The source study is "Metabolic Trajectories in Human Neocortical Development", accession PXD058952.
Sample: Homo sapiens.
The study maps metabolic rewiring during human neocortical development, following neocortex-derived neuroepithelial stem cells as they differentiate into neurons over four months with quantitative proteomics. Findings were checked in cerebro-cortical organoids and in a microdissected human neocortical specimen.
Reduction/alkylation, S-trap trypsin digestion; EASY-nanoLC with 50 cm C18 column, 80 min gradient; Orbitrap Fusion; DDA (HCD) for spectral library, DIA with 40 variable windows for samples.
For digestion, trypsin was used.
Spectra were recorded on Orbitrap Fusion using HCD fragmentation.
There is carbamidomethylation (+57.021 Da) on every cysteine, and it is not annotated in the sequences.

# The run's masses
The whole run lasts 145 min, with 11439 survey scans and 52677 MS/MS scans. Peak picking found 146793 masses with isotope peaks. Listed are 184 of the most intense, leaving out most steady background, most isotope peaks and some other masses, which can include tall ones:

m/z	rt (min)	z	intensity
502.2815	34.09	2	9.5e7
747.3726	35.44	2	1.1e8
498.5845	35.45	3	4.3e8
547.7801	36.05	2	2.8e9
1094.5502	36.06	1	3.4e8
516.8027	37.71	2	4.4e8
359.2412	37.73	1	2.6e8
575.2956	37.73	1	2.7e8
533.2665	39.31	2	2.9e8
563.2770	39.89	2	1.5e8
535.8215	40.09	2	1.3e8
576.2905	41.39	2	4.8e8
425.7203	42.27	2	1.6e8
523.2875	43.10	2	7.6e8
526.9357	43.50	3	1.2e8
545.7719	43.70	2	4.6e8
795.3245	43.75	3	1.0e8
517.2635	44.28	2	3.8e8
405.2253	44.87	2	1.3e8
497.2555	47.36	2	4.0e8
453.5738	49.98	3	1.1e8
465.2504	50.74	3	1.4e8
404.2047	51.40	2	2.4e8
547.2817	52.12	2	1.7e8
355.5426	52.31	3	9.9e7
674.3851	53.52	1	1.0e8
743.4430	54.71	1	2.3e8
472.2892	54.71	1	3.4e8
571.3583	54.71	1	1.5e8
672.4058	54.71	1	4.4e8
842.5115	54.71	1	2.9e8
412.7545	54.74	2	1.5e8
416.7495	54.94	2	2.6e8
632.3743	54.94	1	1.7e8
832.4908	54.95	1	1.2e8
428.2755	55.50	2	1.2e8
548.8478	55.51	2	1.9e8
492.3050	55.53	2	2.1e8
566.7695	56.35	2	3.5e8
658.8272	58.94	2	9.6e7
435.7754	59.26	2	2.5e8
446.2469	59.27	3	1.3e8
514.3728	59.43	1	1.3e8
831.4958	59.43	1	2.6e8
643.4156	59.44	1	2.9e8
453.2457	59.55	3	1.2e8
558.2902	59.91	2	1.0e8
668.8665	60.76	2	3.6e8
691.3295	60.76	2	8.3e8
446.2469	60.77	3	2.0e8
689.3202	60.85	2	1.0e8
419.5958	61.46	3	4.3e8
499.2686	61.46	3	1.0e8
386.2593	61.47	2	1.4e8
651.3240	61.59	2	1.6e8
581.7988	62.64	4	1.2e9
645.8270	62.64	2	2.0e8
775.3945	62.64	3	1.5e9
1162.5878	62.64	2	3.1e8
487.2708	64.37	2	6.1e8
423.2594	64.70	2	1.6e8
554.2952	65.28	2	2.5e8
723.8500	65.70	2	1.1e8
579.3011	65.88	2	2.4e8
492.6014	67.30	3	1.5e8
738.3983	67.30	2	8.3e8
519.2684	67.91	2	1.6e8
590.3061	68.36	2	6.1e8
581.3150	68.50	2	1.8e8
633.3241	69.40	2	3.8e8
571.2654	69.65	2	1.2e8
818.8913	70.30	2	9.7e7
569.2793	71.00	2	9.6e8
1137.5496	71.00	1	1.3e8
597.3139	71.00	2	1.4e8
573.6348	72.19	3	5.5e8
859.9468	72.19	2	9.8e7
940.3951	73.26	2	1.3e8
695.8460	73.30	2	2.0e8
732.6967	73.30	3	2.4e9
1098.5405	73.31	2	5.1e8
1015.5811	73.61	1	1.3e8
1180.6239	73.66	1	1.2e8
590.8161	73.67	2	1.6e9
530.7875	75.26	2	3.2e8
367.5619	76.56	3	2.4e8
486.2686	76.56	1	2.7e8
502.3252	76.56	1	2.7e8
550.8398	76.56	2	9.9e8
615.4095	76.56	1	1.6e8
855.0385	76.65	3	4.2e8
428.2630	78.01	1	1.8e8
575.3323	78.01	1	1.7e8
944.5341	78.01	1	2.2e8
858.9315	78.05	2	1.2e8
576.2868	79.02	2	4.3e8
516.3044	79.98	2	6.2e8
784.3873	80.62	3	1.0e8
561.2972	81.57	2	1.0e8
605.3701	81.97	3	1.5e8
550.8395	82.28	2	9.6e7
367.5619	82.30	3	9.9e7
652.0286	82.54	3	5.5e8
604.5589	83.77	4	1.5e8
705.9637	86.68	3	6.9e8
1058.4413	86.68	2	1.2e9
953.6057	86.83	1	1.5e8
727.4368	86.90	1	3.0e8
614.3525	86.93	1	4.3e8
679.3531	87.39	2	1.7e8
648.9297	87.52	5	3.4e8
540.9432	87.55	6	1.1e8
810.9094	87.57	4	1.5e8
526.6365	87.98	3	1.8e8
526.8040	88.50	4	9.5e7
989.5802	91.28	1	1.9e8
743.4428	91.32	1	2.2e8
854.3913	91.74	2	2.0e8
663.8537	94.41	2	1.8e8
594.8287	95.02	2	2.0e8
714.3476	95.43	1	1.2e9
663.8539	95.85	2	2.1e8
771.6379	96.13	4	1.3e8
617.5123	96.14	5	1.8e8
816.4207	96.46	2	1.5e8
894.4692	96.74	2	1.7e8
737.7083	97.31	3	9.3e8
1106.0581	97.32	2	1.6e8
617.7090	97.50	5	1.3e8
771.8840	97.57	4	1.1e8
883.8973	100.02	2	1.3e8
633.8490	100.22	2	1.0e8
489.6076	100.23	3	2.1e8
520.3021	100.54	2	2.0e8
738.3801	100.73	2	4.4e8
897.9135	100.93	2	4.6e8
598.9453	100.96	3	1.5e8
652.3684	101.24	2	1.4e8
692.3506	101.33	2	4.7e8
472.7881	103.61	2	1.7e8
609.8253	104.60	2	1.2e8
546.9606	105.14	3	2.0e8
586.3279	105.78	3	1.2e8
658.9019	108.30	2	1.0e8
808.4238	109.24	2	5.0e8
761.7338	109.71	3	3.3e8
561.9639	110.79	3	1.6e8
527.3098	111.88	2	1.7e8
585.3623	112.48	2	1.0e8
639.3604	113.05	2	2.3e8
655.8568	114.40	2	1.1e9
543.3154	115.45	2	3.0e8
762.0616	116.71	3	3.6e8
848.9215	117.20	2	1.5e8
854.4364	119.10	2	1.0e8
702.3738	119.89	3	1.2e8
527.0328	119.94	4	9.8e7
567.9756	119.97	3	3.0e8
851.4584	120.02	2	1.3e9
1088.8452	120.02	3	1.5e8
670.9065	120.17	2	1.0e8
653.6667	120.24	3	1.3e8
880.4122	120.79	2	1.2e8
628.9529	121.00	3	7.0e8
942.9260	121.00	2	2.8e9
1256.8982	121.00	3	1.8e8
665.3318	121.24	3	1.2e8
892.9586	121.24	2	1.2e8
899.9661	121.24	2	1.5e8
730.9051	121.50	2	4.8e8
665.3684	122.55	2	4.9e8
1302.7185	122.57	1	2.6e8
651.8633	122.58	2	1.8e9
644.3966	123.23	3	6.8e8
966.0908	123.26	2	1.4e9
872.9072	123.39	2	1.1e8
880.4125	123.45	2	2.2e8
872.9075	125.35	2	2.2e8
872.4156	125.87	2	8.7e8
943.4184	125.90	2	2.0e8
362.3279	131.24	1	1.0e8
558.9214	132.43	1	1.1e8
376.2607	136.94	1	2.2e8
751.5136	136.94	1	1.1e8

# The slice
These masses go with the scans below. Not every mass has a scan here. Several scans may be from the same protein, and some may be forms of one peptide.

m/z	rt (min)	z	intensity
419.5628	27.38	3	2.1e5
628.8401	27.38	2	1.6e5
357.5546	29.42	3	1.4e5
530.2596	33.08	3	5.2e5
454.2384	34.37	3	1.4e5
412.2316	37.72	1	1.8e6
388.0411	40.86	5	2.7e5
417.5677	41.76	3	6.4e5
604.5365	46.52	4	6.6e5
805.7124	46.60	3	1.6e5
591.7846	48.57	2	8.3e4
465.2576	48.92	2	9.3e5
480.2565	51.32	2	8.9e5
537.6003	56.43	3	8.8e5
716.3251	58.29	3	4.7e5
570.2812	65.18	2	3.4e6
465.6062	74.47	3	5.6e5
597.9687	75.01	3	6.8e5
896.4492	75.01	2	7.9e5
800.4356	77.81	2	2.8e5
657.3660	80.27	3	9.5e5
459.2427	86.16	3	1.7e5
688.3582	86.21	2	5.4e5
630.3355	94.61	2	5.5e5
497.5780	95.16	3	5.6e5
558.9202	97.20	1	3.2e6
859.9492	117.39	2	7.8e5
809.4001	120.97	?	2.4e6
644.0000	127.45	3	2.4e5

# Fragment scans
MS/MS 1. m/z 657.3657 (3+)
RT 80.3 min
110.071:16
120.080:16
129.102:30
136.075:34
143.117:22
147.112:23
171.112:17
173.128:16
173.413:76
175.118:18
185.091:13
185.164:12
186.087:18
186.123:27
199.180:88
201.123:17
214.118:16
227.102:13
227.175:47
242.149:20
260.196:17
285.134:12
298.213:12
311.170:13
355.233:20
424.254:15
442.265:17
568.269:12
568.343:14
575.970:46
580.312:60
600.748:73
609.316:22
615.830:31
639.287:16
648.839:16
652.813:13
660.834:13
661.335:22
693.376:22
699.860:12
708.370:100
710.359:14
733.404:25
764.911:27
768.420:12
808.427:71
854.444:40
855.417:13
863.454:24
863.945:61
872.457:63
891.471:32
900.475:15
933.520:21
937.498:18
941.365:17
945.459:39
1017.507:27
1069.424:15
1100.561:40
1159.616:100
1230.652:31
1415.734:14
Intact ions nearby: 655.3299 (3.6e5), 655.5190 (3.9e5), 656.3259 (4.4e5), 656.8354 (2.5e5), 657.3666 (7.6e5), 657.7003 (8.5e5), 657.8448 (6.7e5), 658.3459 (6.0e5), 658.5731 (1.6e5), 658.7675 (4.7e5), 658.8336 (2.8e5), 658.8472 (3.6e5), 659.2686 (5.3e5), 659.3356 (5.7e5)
Matches:
- LLQSIGQAPESISEKELK - 99%
Protein: NEDD8-activating enzyme E1 regulatory subunit (NAE1, Q13564)
Interpreted peaks: [(708.370, "y13++"), (1159.616, "y10+"), (199.180, "a2+"), (808.427, "y15++"), (872.457, "y16++"), (863.945, "y16-NH3++"), (580.312, "y10++"), (227.175, "b2+"), (615.830, "y11++"), (1230.652, "y11+"), (129.102, "y1-H2O+"), (764.911, "y14++"), (733.404, "y6+"), (863.454, "y16-H2O++"), (147.112, "y1+"), (143.117, "int(IG-CO)"), (933.520, "y8+"), (242.149, "int(LQ)"), (355.233, "b3+"), (186.087, "int(GQ)"), (201.123, "int(SI)"), (171.112, "int(IG)"), (442.265, "b4+"), (260.196, "y2+"), (173.128, "int(SI-CO)"), (424.254, "b4-H2O+"), (1415.734, "y13+"), (227.102, "int(PE)"), (699.860, "y13-NH3++")]

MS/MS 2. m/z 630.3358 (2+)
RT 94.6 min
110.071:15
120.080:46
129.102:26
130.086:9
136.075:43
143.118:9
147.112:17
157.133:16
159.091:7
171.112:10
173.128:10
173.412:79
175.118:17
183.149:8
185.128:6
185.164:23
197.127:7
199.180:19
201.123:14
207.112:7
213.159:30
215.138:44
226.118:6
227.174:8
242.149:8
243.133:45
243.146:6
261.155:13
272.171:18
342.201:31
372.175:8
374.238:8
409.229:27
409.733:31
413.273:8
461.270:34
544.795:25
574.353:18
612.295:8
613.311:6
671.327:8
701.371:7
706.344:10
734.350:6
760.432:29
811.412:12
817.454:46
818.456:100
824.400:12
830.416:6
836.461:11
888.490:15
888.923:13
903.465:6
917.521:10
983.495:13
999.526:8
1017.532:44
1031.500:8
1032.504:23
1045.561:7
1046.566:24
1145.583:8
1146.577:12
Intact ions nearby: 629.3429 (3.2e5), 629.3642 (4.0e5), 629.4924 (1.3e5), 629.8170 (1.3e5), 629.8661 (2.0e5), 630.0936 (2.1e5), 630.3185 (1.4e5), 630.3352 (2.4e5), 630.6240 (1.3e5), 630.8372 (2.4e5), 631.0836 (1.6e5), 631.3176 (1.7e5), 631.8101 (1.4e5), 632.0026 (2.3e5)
Matches:
- LEEQWLSLNK - 99%
Protein: Nesprin-2 (SYNE2, Q8WXH0)
Interpreted peaks: [(243.133, "b2+"), (1017.532, "y8+"), (215.138, "a2+"), (461.270, "y4+"), (760.432, "y6+"), (129.102, "y1-H2O+"), (574.353, "y5+"), (147.112, "y1+"), (888.490, "y7+"), (261.155, "y2+"), (1146.577, "y9+"), (130.086, "y1-NH3+"), (372.175, "b3+"), (374.238, "y3+"), (159.091, "immonium W"), (243.146, "y2-H2O+")]

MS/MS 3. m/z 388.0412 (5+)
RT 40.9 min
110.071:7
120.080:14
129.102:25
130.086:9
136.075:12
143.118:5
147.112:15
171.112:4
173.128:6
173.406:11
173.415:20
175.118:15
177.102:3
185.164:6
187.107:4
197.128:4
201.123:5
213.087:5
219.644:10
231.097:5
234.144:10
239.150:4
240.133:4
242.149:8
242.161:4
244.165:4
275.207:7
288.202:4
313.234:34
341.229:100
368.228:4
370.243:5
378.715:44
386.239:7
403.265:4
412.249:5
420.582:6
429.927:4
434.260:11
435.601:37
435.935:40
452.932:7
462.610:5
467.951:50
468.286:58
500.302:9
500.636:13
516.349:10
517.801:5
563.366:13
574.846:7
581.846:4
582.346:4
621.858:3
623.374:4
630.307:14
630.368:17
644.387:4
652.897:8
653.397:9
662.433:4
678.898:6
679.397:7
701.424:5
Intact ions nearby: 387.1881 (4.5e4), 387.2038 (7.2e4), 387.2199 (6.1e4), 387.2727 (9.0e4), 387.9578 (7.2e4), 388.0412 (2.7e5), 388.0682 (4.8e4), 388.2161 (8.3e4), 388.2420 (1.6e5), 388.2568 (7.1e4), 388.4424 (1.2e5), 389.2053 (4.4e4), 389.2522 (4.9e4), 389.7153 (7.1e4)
Matches: no confident match

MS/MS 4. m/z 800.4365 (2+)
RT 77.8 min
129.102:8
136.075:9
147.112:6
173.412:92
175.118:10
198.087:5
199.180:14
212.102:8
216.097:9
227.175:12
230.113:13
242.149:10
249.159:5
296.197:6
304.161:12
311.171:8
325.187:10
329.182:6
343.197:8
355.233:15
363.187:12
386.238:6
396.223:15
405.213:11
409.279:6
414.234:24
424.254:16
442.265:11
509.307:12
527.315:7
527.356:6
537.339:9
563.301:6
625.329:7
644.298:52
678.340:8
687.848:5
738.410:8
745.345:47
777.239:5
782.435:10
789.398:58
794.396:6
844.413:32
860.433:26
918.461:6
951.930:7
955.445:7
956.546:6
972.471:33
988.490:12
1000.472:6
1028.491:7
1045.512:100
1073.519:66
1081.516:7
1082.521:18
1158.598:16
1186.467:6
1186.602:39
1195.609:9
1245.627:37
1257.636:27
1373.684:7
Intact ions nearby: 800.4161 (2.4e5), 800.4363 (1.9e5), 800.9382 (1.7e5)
Relative to scan 1, the neutral mass is about 370.22 Da lighter. The peaks in common include scan 1's b2+, b3+, b4+ and y1+. Shifted by that mass: scan 1's y6+ to 363.187 (y3+ here), y8+ to 563.301 (y5+ here), y10+ to 789.398 (y7+ here), y11+ to 860.433 (y8+ here), y13+ to 1045.512 (y10+ here).
Matches:
- LLQSIGQAPESISEK - 99%
Protein: NEDD8-activating enzyme E1 regulatory subunit (NAE1, Q13564)
Interpreted peaks: [(1045.512, "y10+"), (789.398, "y7+"), (1245.627, "y12+"), (860.433, "y8+"), (1158.598, "y11+"), (424.254, "b4-H2O+"), (355.233, "b3+"), (199.180, "a2+"), (363.187, "y3+"), (988.490, "y9+"), (227.175, "b2+"), (442.265, "b4+"), (537.339, "b5-H2O+"), (678.340, "y13-H2O++"), (129.102, "y1-H2O+"), (311.171, "int(LQS-H2O)"), (1373.684, "y13+"), (1028.491, "y10-NH3+"), (329.182, "int(LQS)"), (147.112, "y1+"), (563.301, "y5+")]
Probably mixed in: GATLALTQVTPQDER, charge 2, m/z 800.42; its peaks: y1+ 175.118, b3+ 230.113, y2+ 304.161, b4+ 343.197, b5+ 414.234, b6+ 527.315, y5+ 644.298, y6+ 745.345, y7+ 844.413, y8+ 972.471, y9+ 1073.519, y10+ 1186.602, y11+ 1257.636

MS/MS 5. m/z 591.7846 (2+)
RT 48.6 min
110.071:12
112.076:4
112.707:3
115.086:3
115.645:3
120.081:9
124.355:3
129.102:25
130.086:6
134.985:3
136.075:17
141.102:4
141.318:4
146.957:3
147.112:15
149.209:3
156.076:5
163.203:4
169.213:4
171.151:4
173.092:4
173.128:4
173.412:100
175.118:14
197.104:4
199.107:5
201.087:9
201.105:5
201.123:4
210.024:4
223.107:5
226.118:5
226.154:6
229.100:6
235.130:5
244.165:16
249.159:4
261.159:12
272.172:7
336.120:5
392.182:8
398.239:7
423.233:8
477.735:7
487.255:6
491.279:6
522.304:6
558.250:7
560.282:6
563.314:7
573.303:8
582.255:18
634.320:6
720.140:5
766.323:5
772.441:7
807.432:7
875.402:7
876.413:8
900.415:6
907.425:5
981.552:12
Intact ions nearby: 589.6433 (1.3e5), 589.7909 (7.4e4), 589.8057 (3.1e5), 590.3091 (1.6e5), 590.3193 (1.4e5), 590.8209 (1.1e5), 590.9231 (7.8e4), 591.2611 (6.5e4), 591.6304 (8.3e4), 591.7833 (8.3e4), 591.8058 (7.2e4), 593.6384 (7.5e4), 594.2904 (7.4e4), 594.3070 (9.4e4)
Matches: no reliable match

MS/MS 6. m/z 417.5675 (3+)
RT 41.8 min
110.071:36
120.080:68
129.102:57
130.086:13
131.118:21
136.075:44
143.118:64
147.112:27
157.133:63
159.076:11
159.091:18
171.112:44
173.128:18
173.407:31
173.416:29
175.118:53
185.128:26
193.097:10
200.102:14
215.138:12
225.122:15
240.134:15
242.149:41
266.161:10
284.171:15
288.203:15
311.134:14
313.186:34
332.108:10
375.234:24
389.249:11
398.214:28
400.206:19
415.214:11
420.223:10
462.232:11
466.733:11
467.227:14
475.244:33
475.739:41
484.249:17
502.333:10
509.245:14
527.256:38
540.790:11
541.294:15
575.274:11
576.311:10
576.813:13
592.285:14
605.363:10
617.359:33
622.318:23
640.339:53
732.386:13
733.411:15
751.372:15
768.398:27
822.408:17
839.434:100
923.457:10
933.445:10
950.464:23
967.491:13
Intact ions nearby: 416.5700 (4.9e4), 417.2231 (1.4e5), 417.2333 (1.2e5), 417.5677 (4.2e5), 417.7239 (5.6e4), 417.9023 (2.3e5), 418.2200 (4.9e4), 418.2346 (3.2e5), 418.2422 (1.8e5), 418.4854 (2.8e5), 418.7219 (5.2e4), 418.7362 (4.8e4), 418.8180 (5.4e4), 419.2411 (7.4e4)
Matches:
- VALQAQIENHK - 99%
Protein: Nesprin-2 (SYNE2, Q8WXH0)
Interpreted peaks: [(839.434, "y7+"), (143.118, "a2+"), (157.133, "int(AL-CO)"), (129.102, "y1-H2O+"), (640.339, "y5+"), (171.112, "b2+"), (475.739, "y8-NH3++"), (242.149, "int(LQ)"), (527.256, "y4+"), (110.071, "immonium H"), (313.186, "int(ALQ)"), (475.244, "y8-H2O++"), (398.214, "y3+"), (768.398, "y6+"), (147.112, "y1+"), (185.128, "int(AL)"), (950.464, "y8-NH3+"), (822.408, "y7-NH3+"), (484.249, "y8++"), (751.372, "y6-NH3+"), (284.171, "y2+"), (200.102, "int(QA)"), (509.245, "y4-H2O+"), (130.086, "y1-NH3+"), (967.491, "y8+"), (576.813, "y10++ isotope"), (540.790, "y9++"), (266.161, "y2-H2O+"), (576.311, "y10++"), (420.223, "y7++")]

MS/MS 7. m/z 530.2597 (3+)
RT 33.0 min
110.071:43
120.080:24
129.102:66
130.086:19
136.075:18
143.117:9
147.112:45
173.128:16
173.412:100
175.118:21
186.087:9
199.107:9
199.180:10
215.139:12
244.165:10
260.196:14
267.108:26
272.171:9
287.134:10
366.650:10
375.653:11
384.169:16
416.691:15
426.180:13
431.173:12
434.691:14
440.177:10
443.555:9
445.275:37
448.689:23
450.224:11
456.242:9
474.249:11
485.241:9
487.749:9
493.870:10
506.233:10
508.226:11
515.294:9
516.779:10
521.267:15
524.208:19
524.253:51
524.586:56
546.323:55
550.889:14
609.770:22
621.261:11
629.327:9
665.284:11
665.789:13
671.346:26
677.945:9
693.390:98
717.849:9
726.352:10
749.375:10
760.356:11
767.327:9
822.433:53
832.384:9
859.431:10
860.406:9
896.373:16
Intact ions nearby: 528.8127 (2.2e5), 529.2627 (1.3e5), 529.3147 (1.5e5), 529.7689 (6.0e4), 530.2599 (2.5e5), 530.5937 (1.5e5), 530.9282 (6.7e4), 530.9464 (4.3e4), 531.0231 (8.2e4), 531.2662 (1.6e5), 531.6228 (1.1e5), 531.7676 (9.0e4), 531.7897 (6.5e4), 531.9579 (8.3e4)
Matches:
- HEKENEEFTGQLK - 99%
Protein: Nesprin-2 (SYNE2, Q8WXH0)
Interpreted peaks: [(693.390, "y6+"), (129.102, "y1-H2O+"), (524.586, "parent-NH3+++"), (546.323, "y5+"), (822.433, "y7+"), (147.112, "y1+"), (110.071, "immonium H"), (445.275, "y4+"), (267.108, "b2+"), (120.080, "immonium F"), (448.689, "b7++"), (130.086, "y1-NH3+"), (896.373, "b7+"), (384.169, "b6++"), (260.196, "y2+"), (665.789, "b11++ isotope"), (621.261, "b5-NH3+"), (375.653, "b6-NH3++"), (665.284, "b11++"), (440.177, "b7-NH3++"), (726.352, "y12++"), (287.134, "int(TGQ)"), (506.233, "b4-H2O+"), (186.087, "int(GQ)"), (767.327, "b6+")]

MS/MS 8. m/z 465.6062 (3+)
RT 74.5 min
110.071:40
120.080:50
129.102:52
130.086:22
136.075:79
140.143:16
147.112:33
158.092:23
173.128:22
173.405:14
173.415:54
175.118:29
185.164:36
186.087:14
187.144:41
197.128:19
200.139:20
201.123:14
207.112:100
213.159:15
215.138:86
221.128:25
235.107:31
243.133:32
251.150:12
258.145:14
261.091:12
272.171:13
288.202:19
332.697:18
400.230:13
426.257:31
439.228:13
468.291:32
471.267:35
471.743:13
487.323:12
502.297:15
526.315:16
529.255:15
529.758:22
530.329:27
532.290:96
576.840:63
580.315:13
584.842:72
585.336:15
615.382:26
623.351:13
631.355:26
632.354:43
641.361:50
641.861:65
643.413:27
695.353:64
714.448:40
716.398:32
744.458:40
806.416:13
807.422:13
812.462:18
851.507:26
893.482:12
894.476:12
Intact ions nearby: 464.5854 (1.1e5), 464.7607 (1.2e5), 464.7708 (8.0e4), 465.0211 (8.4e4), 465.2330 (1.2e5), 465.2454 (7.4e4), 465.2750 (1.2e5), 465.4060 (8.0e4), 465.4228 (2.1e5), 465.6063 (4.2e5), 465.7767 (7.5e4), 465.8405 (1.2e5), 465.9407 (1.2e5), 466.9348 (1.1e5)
Matches:
- LETSLHVLNQIK - 99%
Protein: Nesprin-2 (SYNE2, Q8WXH0)
Interpreted peaks: [(215.138, "a2+"), (641.861, "y11++ isotope"), (576.840, "y10++"), (129.102, "y1-H2O+"), (641.361, "y11++"), (632.354, "y11-H2O++"), (110.071, "immonium H"), (714.448, "y6+"), (147.112, "y1+"), (243.133, "b2+"), (426.257, "y7++"), (851.507, "y7+"), (615.382, "y5+"), (130.086, "y1-NH3+"), (526.315, "y9++"), (502.297, "y4+"), (439.228, "int(TSLH)")]

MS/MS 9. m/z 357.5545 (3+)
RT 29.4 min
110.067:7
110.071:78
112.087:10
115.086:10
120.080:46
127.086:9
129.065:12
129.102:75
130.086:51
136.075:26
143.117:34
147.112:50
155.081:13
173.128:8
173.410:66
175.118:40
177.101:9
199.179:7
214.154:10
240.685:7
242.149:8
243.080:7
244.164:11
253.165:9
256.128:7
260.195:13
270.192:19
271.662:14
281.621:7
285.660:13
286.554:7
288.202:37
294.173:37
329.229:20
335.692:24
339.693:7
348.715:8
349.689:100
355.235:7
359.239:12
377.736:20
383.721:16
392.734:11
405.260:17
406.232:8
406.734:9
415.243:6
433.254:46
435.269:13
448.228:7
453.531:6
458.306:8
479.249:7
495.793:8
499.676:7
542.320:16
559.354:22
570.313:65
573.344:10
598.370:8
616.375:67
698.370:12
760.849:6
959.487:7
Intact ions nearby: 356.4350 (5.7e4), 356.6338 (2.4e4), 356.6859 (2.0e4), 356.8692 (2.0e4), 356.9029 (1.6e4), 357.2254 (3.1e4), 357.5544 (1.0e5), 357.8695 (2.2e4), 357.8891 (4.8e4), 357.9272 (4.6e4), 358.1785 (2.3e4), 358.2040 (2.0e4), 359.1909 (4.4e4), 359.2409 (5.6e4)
Matches:
- RLYHQLIK - 99%
Protein: Nesprin-2 (SYNE2, Q8WXH0)
Interpreted peaks: [(349.689, "b5++"), (110.071, "immonium H"), (129.102, "y1-H2O+"), (570.313, "b4+"), (130.086, "y1-NH3+"), (147.112, "y1+"), (433.254, "b3+"), (136.075, "immonium Y"), (270.192, "b2+"), (405.260, "a3+"), (542.320, "a4+"), (285.660, "b4++"), (260.195, "y2+"), (698.370, "b5+"), (112.087, "immonium R-NH3"), (253.165, "b2-NH3+"), (127.086, "b2-NH3++"), (406.232, "b6++"), (355.235, "int(QLI)"), (415.243, "b3-H2O+")]

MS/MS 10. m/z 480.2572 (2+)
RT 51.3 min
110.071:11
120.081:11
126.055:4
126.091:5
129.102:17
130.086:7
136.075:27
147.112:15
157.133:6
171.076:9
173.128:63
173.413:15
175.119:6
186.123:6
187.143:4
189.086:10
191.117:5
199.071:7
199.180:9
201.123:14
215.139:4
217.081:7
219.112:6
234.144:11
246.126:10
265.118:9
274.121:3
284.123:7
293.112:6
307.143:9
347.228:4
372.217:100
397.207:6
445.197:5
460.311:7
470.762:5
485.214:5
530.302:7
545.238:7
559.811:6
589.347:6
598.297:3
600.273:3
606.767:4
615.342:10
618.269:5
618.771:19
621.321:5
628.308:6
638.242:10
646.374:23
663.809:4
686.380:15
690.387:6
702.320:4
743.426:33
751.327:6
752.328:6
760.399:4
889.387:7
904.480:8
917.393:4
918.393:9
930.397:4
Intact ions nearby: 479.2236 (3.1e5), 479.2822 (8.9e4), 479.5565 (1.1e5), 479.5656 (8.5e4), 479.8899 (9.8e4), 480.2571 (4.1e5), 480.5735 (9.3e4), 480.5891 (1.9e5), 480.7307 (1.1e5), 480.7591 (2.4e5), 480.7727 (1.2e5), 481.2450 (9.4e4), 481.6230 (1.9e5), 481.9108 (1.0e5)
Matches:
- ESPGELISK - 99%
Protein: Nesprin-2 (SYNE2, Q8WXH0)
Interpreted peaks: [(372.217, "y7++"), (743.426, "y7+"), (646.374, "y6+"), (129.102, "y1-H2O+"), (147.112, "y1+"), (234.144, "y2+"), (189.086, "a2+"), (199.071, "b2-H2O+"), (284.123, "int(PGE)"), (460.311, "y4+"), (130.086, "y1-NH3+"), (217.081, "b2+"), (397.207, "int(PGEL)"), (347.228, "y3+")]

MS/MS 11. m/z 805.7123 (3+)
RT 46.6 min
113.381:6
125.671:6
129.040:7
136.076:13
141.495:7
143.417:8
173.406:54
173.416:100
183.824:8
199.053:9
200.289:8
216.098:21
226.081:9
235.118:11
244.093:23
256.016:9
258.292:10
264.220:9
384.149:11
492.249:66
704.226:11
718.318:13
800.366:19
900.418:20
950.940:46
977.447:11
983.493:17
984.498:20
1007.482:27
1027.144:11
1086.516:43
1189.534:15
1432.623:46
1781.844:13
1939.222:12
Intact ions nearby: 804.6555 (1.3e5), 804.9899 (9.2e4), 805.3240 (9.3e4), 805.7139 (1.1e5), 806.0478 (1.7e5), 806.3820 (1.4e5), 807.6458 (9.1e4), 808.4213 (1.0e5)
Matches:
- NEGTITTSENRGGDPHSEAPFAK - 90%
Protein: Nesprin-2 (SYNE2, Q8WXH0)
Interpreted peaks: [(492.249, "y9++"), (1432.623, "b14+"), (950.940, "y18++"), (1086.516, "y21++"), (1007.482, "y19++"), (244.093, "b2+"), (216.098, "a2+"), (984.498, "y9+ isotope"), (900.418, "y17++"), (983.493, "y9+"), (384.149, "b4-H2O+"), (235.118, "int(PH)"), (226.081, "b2-H2O+")]

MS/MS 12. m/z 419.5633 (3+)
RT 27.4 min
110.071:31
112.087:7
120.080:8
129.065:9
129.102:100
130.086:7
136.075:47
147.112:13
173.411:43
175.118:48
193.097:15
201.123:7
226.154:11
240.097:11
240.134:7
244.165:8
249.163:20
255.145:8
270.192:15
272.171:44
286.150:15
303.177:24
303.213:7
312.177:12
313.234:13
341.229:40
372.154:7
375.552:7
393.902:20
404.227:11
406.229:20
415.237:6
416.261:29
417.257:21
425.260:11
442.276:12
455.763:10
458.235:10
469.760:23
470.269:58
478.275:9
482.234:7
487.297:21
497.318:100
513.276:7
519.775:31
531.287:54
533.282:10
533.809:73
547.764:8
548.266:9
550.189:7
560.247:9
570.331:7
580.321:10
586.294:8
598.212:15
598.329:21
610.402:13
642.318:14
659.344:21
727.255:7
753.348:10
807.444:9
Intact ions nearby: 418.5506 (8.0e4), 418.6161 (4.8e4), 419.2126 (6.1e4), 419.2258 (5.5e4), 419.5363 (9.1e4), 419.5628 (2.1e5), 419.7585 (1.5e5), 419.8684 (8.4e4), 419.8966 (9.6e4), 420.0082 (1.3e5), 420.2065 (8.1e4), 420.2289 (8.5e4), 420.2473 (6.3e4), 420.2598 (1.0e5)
Matches:
- RLAEQQDLQR - 99%
Protein: Nesprin-2 (SYNE2, Q8WXH0)
Interpreted peaks: [(470.269, "b4+"), (531.287, "y4+"), (175.118, "y1+"), (341.229, "b3+"), (416.261, "y3+"), (303.177, "y2+"), (659.344, "y5+"), (598.329, "b5+"), (286.150, "y2-NH3+"), (270.192, "b2+"), (642.318, "y5-NH3+"), (313.234, "a3+"), (442.276, "a4+"), (580.321, "b5-H2O+"), (112.087, "immonium R-NH3"), (513.276, "y4-H2O+"), (570.331, "a5+")]

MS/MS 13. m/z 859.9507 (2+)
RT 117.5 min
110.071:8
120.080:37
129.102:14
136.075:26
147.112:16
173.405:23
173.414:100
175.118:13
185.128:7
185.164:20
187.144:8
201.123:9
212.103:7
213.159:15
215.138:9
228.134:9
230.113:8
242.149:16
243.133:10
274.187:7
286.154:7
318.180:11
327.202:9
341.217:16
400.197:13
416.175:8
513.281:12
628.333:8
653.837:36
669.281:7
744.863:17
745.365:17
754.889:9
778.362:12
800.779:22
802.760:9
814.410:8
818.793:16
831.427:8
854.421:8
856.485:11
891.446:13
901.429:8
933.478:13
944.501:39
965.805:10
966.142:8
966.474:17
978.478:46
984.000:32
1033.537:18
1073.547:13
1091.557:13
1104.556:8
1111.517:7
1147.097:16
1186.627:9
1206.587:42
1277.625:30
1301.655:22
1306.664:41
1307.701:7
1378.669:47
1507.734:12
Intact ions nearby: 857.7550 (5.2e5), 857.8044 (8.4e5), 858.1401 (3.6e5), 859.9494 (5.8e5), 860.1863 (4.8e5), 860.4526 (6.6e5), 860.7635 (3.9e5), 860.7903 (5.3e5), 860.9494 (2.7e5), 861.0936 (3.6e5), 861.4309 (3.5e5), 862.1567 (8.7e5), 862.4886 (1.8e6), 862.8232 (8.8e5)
Matches:
- VLQTADISIEEMIEK - 99%
Protein: Nesprin-2 (SYNE2, Q8WXH0)
Interpreted peaks: [(1378.669, "y12+"), (978.478, "y8+"), (1206.587, "y10+"), (1277.625, "y11+"), (185.164, "a2+"), (745.365, "y13-H2O++ isotope"), (744.863, "y13-H2O++"), (341.217, "b3+"), (147.112, "y1+"), (213.159, "b2+"), (129.102, "y1-H2O+"), (891.446, "y7+"), (1073.547, "y9-H2O+"), (1091.557, "y9+"), (778.362, "y6+"), (416.175, "int(QTAD)"), (628.333, "b6+")]

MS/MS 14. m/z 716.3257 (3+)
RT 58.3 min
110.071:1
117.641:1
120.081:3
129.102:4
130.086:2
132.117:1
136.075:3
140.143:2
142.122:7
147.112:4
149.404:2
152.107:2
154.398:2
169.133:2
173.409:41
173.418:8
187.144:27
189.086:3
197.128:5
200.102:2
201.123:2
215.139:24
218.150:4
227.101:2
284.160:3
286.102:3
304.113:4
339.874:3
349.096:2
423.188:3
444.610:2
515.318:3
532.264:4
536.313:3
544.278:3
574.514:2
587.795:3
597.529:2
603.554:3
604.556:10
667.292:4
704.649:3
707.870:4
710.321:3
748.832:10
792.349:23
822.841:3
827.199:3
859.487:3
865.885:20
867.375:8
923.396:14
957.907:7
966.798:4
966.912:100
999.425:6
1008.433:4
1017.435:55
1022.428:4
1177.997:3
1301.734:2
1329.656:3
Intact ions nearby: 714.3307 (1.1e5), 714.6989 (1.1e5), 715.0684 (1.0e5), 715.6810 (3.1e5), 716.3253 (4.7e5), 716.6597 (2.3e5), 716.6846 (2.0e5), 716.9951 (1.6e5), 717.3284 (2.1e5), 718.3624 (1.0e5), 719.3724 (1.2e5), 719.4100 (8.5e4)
Matches:
- ITSDFSSEEDRSSSCLQAK - 99%
Protein: Nesprin-2 (SYNE2, Q8WXH0)
Interpreted peaks: [(966.912, "y17++"), (1017.435, "y18++"), (187.144, "a2+"), (215.139, "b2+"), (792.349, "y14++"), (865.885, "y15++"), (923.396, "y16++"), (748.832, "y13++"), (867.375, "b8+"), (957.907, "y17-H2O++"), (197.128, "b2-H2O+"), (304.113, "int(TSD)"), (218.150, "y2+"), (1008.433, "y18-H2O++"), (147.112, "y1+"), (129.102, "y1-H2O+"), (710.321, "parent-H2O+++"), (189.086, "int(TS)"), (120.081, "immonium F"), (286.102, "int(TSD-H2O)"), (284.160, "b3-H2O+"), (201.123, "y2-NH3+"), (130.086, "y1-NH3+"), (200.102, "int(QA)")]

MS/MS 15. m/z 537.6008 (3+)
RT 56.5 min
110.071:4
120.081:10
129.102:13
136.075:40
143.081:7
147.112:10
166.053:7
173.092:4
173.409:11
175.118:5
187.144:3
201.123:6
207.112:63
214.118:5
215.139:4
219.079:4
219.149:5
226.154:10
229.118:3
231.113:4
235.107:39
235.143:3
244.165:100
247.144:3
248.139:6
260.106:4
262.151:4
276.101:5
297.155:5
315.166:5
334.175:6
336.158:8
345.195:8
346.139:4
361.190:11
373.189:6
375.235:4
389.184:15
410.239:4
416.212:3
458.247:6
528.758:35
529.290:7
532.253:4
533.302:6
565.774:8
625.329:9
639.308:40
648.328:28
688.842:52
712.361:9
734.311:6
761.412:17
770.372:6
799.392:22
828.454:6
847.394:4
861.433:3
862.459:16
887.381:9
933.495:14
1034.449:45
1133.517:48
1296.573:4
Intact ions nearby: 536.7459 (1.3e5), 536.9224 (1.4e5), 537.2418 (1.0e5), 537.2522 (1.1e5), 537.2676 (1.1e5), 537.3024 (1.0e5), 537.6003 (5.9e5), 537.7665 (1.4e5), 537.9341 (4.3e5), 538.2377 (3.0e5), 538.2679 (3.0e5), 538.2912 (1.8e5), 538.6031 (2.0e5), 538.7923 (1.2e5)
Matches:
- AYVFERDQSVGDPK - 99%
Protein: Lysosome membrane protein 2 (SCARB2, Q14108)
Interpreted peaks: [(244.165, "y2+"), (207.112, "a2+"), (688.842, "y12++"), (639.308, "y11++"), (136.075, "immonium Y"), (235.107, "b2+"), (129.102, "y1-H2O+"), (120.081, "immonium F"), (147.112, "y1+"), (226.154, "y2-H2O+"), (712.361, "y7-H2O+"), (565.774, "y10++"), (770.372, "y13++"), (334.175, "b3+"), (315.166, "int(QSV)"), (219.149, "int(VF-CO)"), (297.155, "int(QSV-H2O)"), (416.212, "y4+"), (247.144, "int(VF)")]

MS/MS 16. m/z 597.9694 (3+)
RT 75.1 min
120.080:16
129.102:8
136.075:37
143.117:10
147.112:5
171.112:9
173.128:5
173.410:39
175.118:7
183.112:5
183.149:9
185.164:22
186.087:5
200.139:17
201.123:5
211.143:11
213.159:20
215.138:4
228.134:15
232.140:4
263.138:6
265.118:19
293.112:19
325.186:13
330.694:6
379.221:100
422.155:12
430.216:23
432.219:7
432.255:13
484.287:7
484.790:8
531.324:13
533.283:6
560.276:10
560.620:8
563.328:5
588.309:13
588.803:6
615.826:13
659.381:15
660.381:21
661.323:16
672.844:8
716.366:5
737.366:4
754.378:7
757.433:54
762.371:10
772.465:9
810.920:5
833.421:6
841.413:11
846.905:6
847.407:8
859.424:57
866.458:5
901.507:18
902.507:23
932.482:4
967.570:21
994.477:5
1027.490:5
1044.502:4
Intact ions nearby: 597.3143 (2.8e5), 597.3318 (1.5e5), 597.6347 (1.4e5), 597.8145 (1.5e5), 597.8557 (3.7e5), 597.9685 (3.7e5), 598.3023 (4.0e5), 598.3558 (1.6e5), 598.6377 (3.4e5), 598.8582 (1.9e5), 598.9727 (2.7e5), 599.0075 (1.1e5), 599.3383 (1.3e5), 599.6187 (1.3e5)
Matches:
- VLVDSSFGQPTTQGEAR - 99%
Protein: Cleavage and polyadenylation specificity factor subunit 1 (CPSF1, Q10570)
Interpreted peaks: [(859.424, "y8+"), (430.216, "y8++"), (185.164, "a2+"), (213.159, "b2+"), (661.323, "y6+"), (120.080, "immonium F"), (841.413, "y8-H2O+"), (560.276, "y5+"), (762.371, "y7+"), (847.407, "y16++ isotope"), (432.219, "y4+"), (175.118, "y1+"), (846.905, "y16++"), (1044.502, "y10+")]
Probably mixed in: YEELQVTVGR, charge 2, m/z 597.31; its peaks: y2+ 232.140, b2+ 293.112, b3+ 422.155, y4+ 432.255, y5+ 531.324, y6+ 659.381, y7+ 772.465, y8+ 901.507

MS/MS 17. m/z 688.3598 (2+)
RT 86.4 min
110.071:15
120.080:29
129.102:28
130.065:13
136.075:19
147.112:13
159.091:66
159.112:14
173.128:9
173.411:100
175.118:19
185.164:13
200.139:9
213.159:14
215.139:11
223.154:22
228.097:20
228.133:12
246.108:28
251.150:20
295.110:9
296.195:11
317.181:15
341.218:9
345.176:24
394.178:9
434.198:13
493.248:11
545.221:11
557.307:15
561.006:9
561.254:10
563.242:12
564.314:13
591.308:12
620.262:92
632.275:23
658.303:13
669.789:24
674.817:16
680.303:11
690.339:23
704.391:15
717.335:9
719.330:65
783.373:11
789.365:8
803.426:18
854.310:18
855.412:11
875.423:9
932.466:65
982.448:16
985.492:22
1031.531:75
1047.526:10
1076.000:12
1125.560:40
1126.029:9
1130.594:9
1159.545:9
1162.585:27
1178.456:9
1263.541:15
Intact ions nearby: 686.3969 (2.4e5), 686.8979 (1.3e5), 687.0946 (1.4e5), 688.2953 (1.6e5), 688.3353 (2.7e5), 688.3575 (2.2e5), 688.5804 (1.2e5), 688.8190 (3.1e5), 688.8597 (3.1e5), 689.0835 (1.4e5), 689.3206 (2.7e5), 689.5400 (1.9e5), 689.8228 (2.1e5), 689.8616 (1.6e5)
Matches:
- SSAVVELDLEGTR - 99%
Protein: La-related protein 7 (LARP7, Q4G0J3)
Interpreted peaks: [(1031.531, "y9+"), (932.466, "y8+"), (246.108, "b3+"), (345.176, "b4+"), (690.339, "y6+"), (228.097, "b3-H2O+"), (175.118, "y1+"), (803.426, "y7+"), (557.307, "y5-H2O+"), (317.181, "a4+"), (1130.594, "y10+")]

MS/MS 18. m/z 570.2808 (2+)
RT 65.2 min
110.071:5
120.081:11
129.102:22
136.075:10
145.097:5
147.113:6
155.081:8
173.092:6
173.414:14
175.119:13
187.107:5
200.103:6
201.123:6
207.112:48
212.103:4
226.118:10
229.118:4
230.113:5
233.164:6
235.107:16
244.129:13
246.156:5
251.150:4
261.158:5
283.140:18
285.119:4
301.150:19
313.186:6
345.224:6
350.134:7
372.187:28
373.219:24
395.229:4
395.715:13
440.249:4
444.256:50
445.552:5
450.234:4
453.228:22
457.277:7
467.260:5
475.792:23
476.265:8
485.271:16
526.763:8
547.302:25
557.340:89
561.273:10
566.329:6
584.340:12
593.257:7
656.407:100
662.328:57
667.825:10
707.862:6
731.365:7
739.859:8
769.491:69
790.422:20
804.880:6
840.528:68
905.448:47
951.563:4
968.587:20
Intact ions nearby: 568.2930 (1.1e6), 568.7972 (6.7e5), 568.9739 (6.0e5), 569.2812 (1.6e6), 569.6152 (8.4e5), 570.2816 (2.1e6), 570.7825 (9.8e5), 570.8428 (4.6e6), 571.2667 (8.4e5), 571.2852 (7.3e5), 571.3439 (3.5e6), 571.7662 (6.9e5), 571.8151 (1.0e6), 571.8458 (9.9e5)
Matches:
- SFDKDAMVAR - 99%
Protein: Transaldolase (TALDO1, P37837)
Interpreted peaks: [(662.328, "y6+"), (207.112, "a2+"), (905.448, "y8+"), (547.302, "y5+"), (453.228, "y8++"), (790.422, "y7+"), (235.107, "b2+"), (175.119, "y1+"), (395.715, "y7++"), (120.081, "immonium F"), (561.273, "parent-H2O++"), (476.265, "y4+"), (526.763, "y9++"), (593.257, "b5+"), (350.134, "b3+"), (345.224, "y3+"), (246.156, "y2+")]

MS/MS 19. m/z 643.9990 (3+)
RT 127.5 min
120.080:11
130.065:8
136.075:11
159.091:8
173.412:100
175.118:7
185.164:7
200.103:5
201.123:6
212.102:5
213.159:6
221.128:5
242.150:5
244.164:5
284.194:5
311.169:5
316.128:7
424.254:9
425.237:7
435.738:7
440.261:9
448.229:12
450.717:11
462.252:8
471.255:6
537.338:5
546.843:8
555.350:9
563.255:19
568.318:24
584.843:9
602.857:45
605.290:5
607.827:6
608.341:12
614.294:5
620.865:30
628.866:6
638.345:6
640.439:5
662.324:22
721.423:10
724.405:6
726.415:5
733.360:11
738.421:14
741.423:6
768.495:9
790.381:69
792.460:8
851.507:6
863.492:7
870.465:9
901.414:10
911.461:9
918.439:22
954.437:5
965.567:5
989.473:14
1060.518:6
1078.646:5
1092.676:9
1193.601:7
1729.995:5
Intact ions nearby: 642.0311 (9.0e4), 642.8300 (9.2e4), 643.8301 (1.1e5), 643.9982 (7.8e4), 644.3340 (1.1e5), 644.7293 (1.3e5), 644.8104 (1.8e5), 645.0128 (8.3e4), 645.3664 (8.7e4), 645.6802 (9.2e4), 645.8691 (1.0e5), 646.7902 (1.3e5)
Matches:
- QLSLLWEAAQGAVDSWR - 99%
Protein: Nesprin-2 (SYNE2, Q8WXH0)
Interpreted peaks: [(790.381, "y7+"), (662.324, "y5+"), (918.439, "y8+"), (563.255, "y4+"), (989.473, "y9+"), (448.229, "y3+"), (450.717, "y8-H2O++"), (733.360, "y6+"), (901.414, "y8-NH3+"), (555.350, "b5+"), (424.254, "b4-H2O+"), (870.465, "b7+"), (159.091, "immonium W"), (425.237, "b4-NH3+"), (175.118, "y1+"), (1060.518, "y10+"), (741.423, "b6+"), (724.405, "b6-NH3+"), (242.150, "b2+"), (311.169, "b3-H2O+"), (537.338, "b5-H2O+")]

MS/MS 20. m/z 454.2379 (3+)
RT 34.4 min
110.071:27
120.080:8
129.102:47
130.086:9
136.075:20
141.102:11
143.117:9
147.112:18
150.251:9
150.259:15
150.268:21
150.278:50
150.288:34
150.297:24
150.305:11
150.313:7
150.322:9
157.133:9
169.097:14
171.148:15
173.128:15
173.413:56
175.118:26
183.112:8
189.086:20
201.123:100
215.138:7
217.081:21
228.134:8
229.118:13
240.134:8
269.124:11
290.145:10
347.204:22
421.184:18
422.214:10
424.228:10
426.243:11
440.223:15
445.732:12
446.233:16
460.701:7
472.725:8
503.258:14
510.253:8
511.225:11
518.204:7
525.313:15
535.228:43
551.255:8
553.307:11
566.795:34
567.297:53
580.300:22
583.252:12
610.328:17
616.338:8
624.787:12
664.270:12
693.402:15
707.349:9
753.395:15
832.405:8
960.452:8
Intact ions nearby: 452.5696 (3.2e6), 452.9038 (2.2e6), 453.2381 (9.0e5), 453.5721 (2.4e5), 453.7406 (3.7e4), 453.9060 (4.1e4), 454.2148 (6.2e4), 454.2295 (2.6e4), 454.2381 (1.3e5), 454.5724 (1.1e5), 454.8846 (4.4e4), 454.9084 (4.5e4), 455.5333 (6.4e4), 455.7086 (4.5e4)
Matches:
- DILEHHLQNNK - 99%
Protein: Nesprin-2 (SYNE2, Q8WXH0)
Interpreted peaks: [(201.123, "a2+"), (129.102, "y1-H2O+"), (566.795, "y9++"), (110.071, "immonium H"), (147.112, "y1+"), (753.395, "y6+"), (503.258, "y4+"), (229.118, "b2+"), (445.732, "y7++"), (130.086, "y1-NH3+"), (510.253, "y8++"), (616.338, "y5+")]

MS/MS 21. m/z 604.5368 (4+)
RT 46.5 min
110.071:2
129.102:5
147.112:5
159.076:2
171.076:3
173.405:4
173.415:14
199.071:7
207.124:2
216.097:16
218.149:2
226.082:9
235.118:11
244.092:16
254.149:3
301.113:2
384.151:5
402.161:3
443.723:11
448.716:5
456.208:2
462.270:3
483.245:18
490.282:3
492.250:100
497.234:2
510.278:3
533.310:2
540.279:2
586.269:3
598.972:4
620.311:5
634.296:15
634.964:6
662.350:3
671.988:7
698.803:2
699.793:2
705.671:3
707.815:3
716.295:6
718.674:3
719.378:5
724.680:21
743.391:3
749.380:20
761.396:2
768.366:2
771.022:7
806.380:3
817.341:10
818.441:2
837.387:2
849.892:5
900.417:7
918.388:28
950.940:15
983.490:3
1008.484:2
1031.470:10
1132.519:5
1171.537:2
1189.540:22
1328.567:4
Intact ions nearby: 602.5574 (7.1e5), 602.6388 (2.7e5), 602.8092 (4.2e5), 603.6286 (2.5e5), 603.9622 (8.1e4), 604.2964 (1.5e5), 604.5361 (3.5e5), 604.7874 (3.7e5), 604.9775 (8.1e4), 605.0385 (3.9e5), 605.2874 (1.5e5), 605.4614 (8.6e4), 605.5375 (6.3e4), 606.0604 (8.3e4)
Same neutral mass as scan 11, in a different charge state and at about the same time. Shared peaks include scan 11's b2+, y9+, y9++, y17++ and y18++.
Matches:
- NEGTITTSENRGGDPHSEAPFAK - 99%
Protein: Nesprin-2 (SYNE2, Q8WXH0)
Interpreted peaks: [(492.250, "y9++"), (724.680, "y21+++"), (749.380, "y7+"), (483.245, "y9-H2O++"), (216.097, "a2+"), (244.092, "b2+"), (634.296, "y18+++"), (950.940, "y18++"), (235.118, "int(PH)"), (443.723, "y8++"), (226.082, "b2-H2O+"), (900.417, "y17++"), (671.988, "y19+++"), (129.102, "y1-H2O+"), (849.892, "y16++"), (384.151, "b4-H2O+"), (147.112, "y1+"), (806.380, "y15++"), (402.161, "b4+"), (462.270, "y4+"), (983.490, "y9+"), (707.815, "b14-H2O++"), (662.350, "y6+"), (705.671, "y20+++"), (497.234, "b5-H2O+"), (301.113, "b3+"), (159.076, "int(GT)"), (207.124, "int(PH-CO)"), (110.071, "immonium H"), (533.310, "y5+"), (218.149, "y2+")]

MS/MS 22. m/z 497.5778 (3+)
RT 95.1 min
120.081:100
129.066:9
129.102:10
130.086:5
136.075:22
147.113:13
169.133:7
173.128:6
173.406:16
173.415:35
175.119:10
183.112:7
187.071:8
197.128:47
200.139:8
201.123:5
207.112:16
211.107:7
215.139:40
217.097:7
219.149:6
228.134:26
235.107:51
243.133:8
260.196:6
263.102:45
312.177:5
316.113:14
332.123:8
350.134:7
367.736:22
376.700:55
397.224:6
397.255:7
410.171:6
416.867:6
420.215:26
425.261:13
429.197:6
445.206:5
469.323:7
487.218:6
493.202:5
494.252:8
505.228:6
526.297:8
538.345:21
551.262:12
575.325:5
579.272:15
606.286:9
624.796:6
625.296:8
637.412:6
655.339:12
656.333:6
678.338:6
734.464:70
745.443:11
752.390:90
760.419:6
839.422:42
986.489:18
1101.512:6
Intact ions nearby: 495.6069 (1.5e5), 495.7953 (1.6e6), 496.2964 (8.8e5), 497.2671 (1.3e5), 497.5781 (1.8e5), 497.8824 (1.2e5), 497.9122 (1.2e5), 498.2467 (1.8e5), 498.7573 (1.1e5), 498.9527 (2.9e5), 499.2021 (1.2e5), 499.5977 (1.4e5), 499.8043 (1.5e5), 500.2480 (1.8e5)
Matches:
- EIFDFSPEEHLK - 99%
Protein: Nesprin-2 (SYNE2, Q8WXH0)
Interpreted peaks: [(120.081, "immonium F"), (752.390, "y6+"), (376.700, "y6++"), (235.107, "int(FS)"), (263.102, "int(FD)"), (839.422, "y7+"), (215.139, "a2+"), (420.215, "y7++"), (986.489, "y8+"), (207.112, "int(FS-CO)"), (147.113, "y1+"), (655.339, "y5+"), (551.262, "y9++"), (129.102, "y1-H2O+"), (606.286, "int(PEEHL)"), (332.123, "int(DFS-H2O)"), (526.297, "y4+"), (243.133, "b2+"), (625.296, "y10++ isotope"), (350.134, "int(DFS)"), (397.255, "y3+"), (217.097, "int(FS-H2O)"), (1101.512, "y9+"), (260.196, "y2+"), (487.218, "b4-H2O+"), (410.171, "int(FDF)"), (505.228, "b4+"), (624.796, "y10++"), (416.867, "y10+++"), (493.202, "int(PEEH)"), (130.086, "y1-NH3+")]

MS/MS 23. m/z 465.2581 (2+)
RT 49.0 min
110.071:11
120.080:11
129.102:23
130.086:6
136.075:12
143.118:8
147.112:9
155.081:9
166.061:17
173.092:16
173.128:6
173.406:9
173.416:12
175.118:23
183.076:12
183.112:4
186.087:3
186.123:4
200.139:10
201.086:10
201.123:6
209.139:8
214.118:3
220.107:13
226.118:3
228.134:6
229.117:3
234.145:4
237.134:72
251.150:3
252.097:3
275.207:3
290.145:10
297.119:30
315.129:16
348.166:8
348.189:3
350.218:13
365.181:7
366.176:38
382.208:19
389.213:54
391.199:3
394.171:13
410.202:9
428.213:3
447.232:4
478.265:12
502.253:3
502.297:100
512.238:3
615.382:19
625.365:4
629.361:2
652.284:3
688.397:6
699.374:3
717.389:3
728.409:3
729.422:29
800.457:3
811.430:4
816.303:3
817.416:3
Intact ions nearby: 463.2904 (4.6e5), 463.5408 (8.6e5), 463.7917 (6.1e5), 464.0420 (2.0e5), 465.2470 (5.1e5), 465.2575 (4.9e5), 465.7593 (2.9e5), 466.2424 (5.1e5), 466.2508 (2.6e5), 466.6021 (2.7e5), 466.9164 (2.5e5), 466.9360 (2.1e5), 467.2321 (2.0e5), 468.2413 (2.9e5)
Matches:
- EANIIVDR - 99%
Protein: Nesprin-2 (SYNE2, Q8WXH0)
Interpreted peaks: [(502.297, "y4+"), (389.213, "y3+"), (297.119, "b3-H2O+"), (729.422, "y6+"), (175.118, "y1+"), (615.382, "y5+"), (315.129, "b3+"), (173.092, "a2+"), (183.076, "b2-H2O+"), (200.139, "int(NI-CO)"), (290.145, "y2+"), (201.086, "b2+"), (410.202, "b4-H2O+"), (228.134, "int(NI)"), (800.457, "y7+"), (428.213, "b4+"), (186.087, "int(AN)")]

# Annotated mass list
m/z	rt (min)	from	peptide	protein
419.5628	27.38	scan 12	RLAEQQDLQR	SYNE2
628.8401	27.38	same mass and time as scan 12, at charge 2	RLAEQQDLQR	SYNE2
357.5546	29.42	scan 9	RLYHQLIK	SYNE2
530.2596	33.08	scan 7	HEKENEEFTGQLK	SYNE2
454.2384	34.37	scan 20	DILEHHLQNNK	SYNE2
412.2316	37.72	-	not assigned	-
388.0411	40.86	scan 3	not assigned	-
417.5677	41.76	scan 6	VALQAQIENHK	SYNE2
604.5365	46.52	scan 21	NEGTITTSENRGGDPHSEAPFAK	SYNE2
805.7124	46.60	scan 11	NEGTITTSENRGGDPHSEAPFAK	SYNE2
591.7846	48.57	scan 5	not assigned	-
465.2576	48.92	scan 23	EANIIVDR	SYNE2
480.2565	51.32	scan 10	ESPGELISK	SYNE2
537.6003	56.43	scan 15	AYVFERDQSVGDPK	SCARB2
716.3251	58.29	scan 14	ITSDFSSEEDRSSSCLQAK	SYNE2
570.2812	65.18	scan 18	SFDKDAMVAR	TALDO1
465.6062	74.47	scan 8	LETSLHVLNQIK	SYNE2
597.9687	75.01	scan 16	VLVDSSFGQPTTQGEAR	CPSF1
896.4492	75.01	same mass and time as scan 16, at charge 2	VLVDSSFGQPTTQGEAR	CPSF1
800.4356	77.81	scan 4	LLQSIGQAPESISEK	NAE1
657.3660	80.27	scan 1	LLQSIGQAPESISEKELK	NAE1
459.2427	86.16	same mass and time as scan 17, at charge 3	SSAVVELDLEGTR	LARP7
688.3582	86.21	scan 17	SSAVVELDLEGTR	LARP7
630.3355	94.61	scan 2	LEEQWLSLNK	SYNE2
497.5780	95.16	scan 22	EIFDFSPEEHLK	SYNE2
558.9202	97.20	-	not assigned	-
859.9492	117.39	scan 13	VLQTADISIEEMIEK	SYNE2
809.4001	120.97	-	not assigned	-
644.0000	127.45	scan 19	QLSLLWEAAQGAVDSWR	SYNE2

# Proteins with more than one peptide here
- Scans 1 and 4: 2 peptides of NEDD8-activating enzyme E1 regulatory subunit (NAE1, Q13564). These scans cover residues 364-381 of its 534 residues.
- Scans 2, 6, 7, 8, 9, 10, 11, 12, 13, 14, 19, 20, 21, 22 and 23: 14 peptides of Nesprin-2 (SYNE2, Q8WXH0). These scans cover residues 722-734, 872-880, 1050-1072, 1124-1134, 1137-1155, 1619-1626, 3158-3169, 3917-3928, 4644-4651, 4770-4780, 4921-4930, 5940-5954, 6062-6071 and 6637-6653 of its 6885 residues.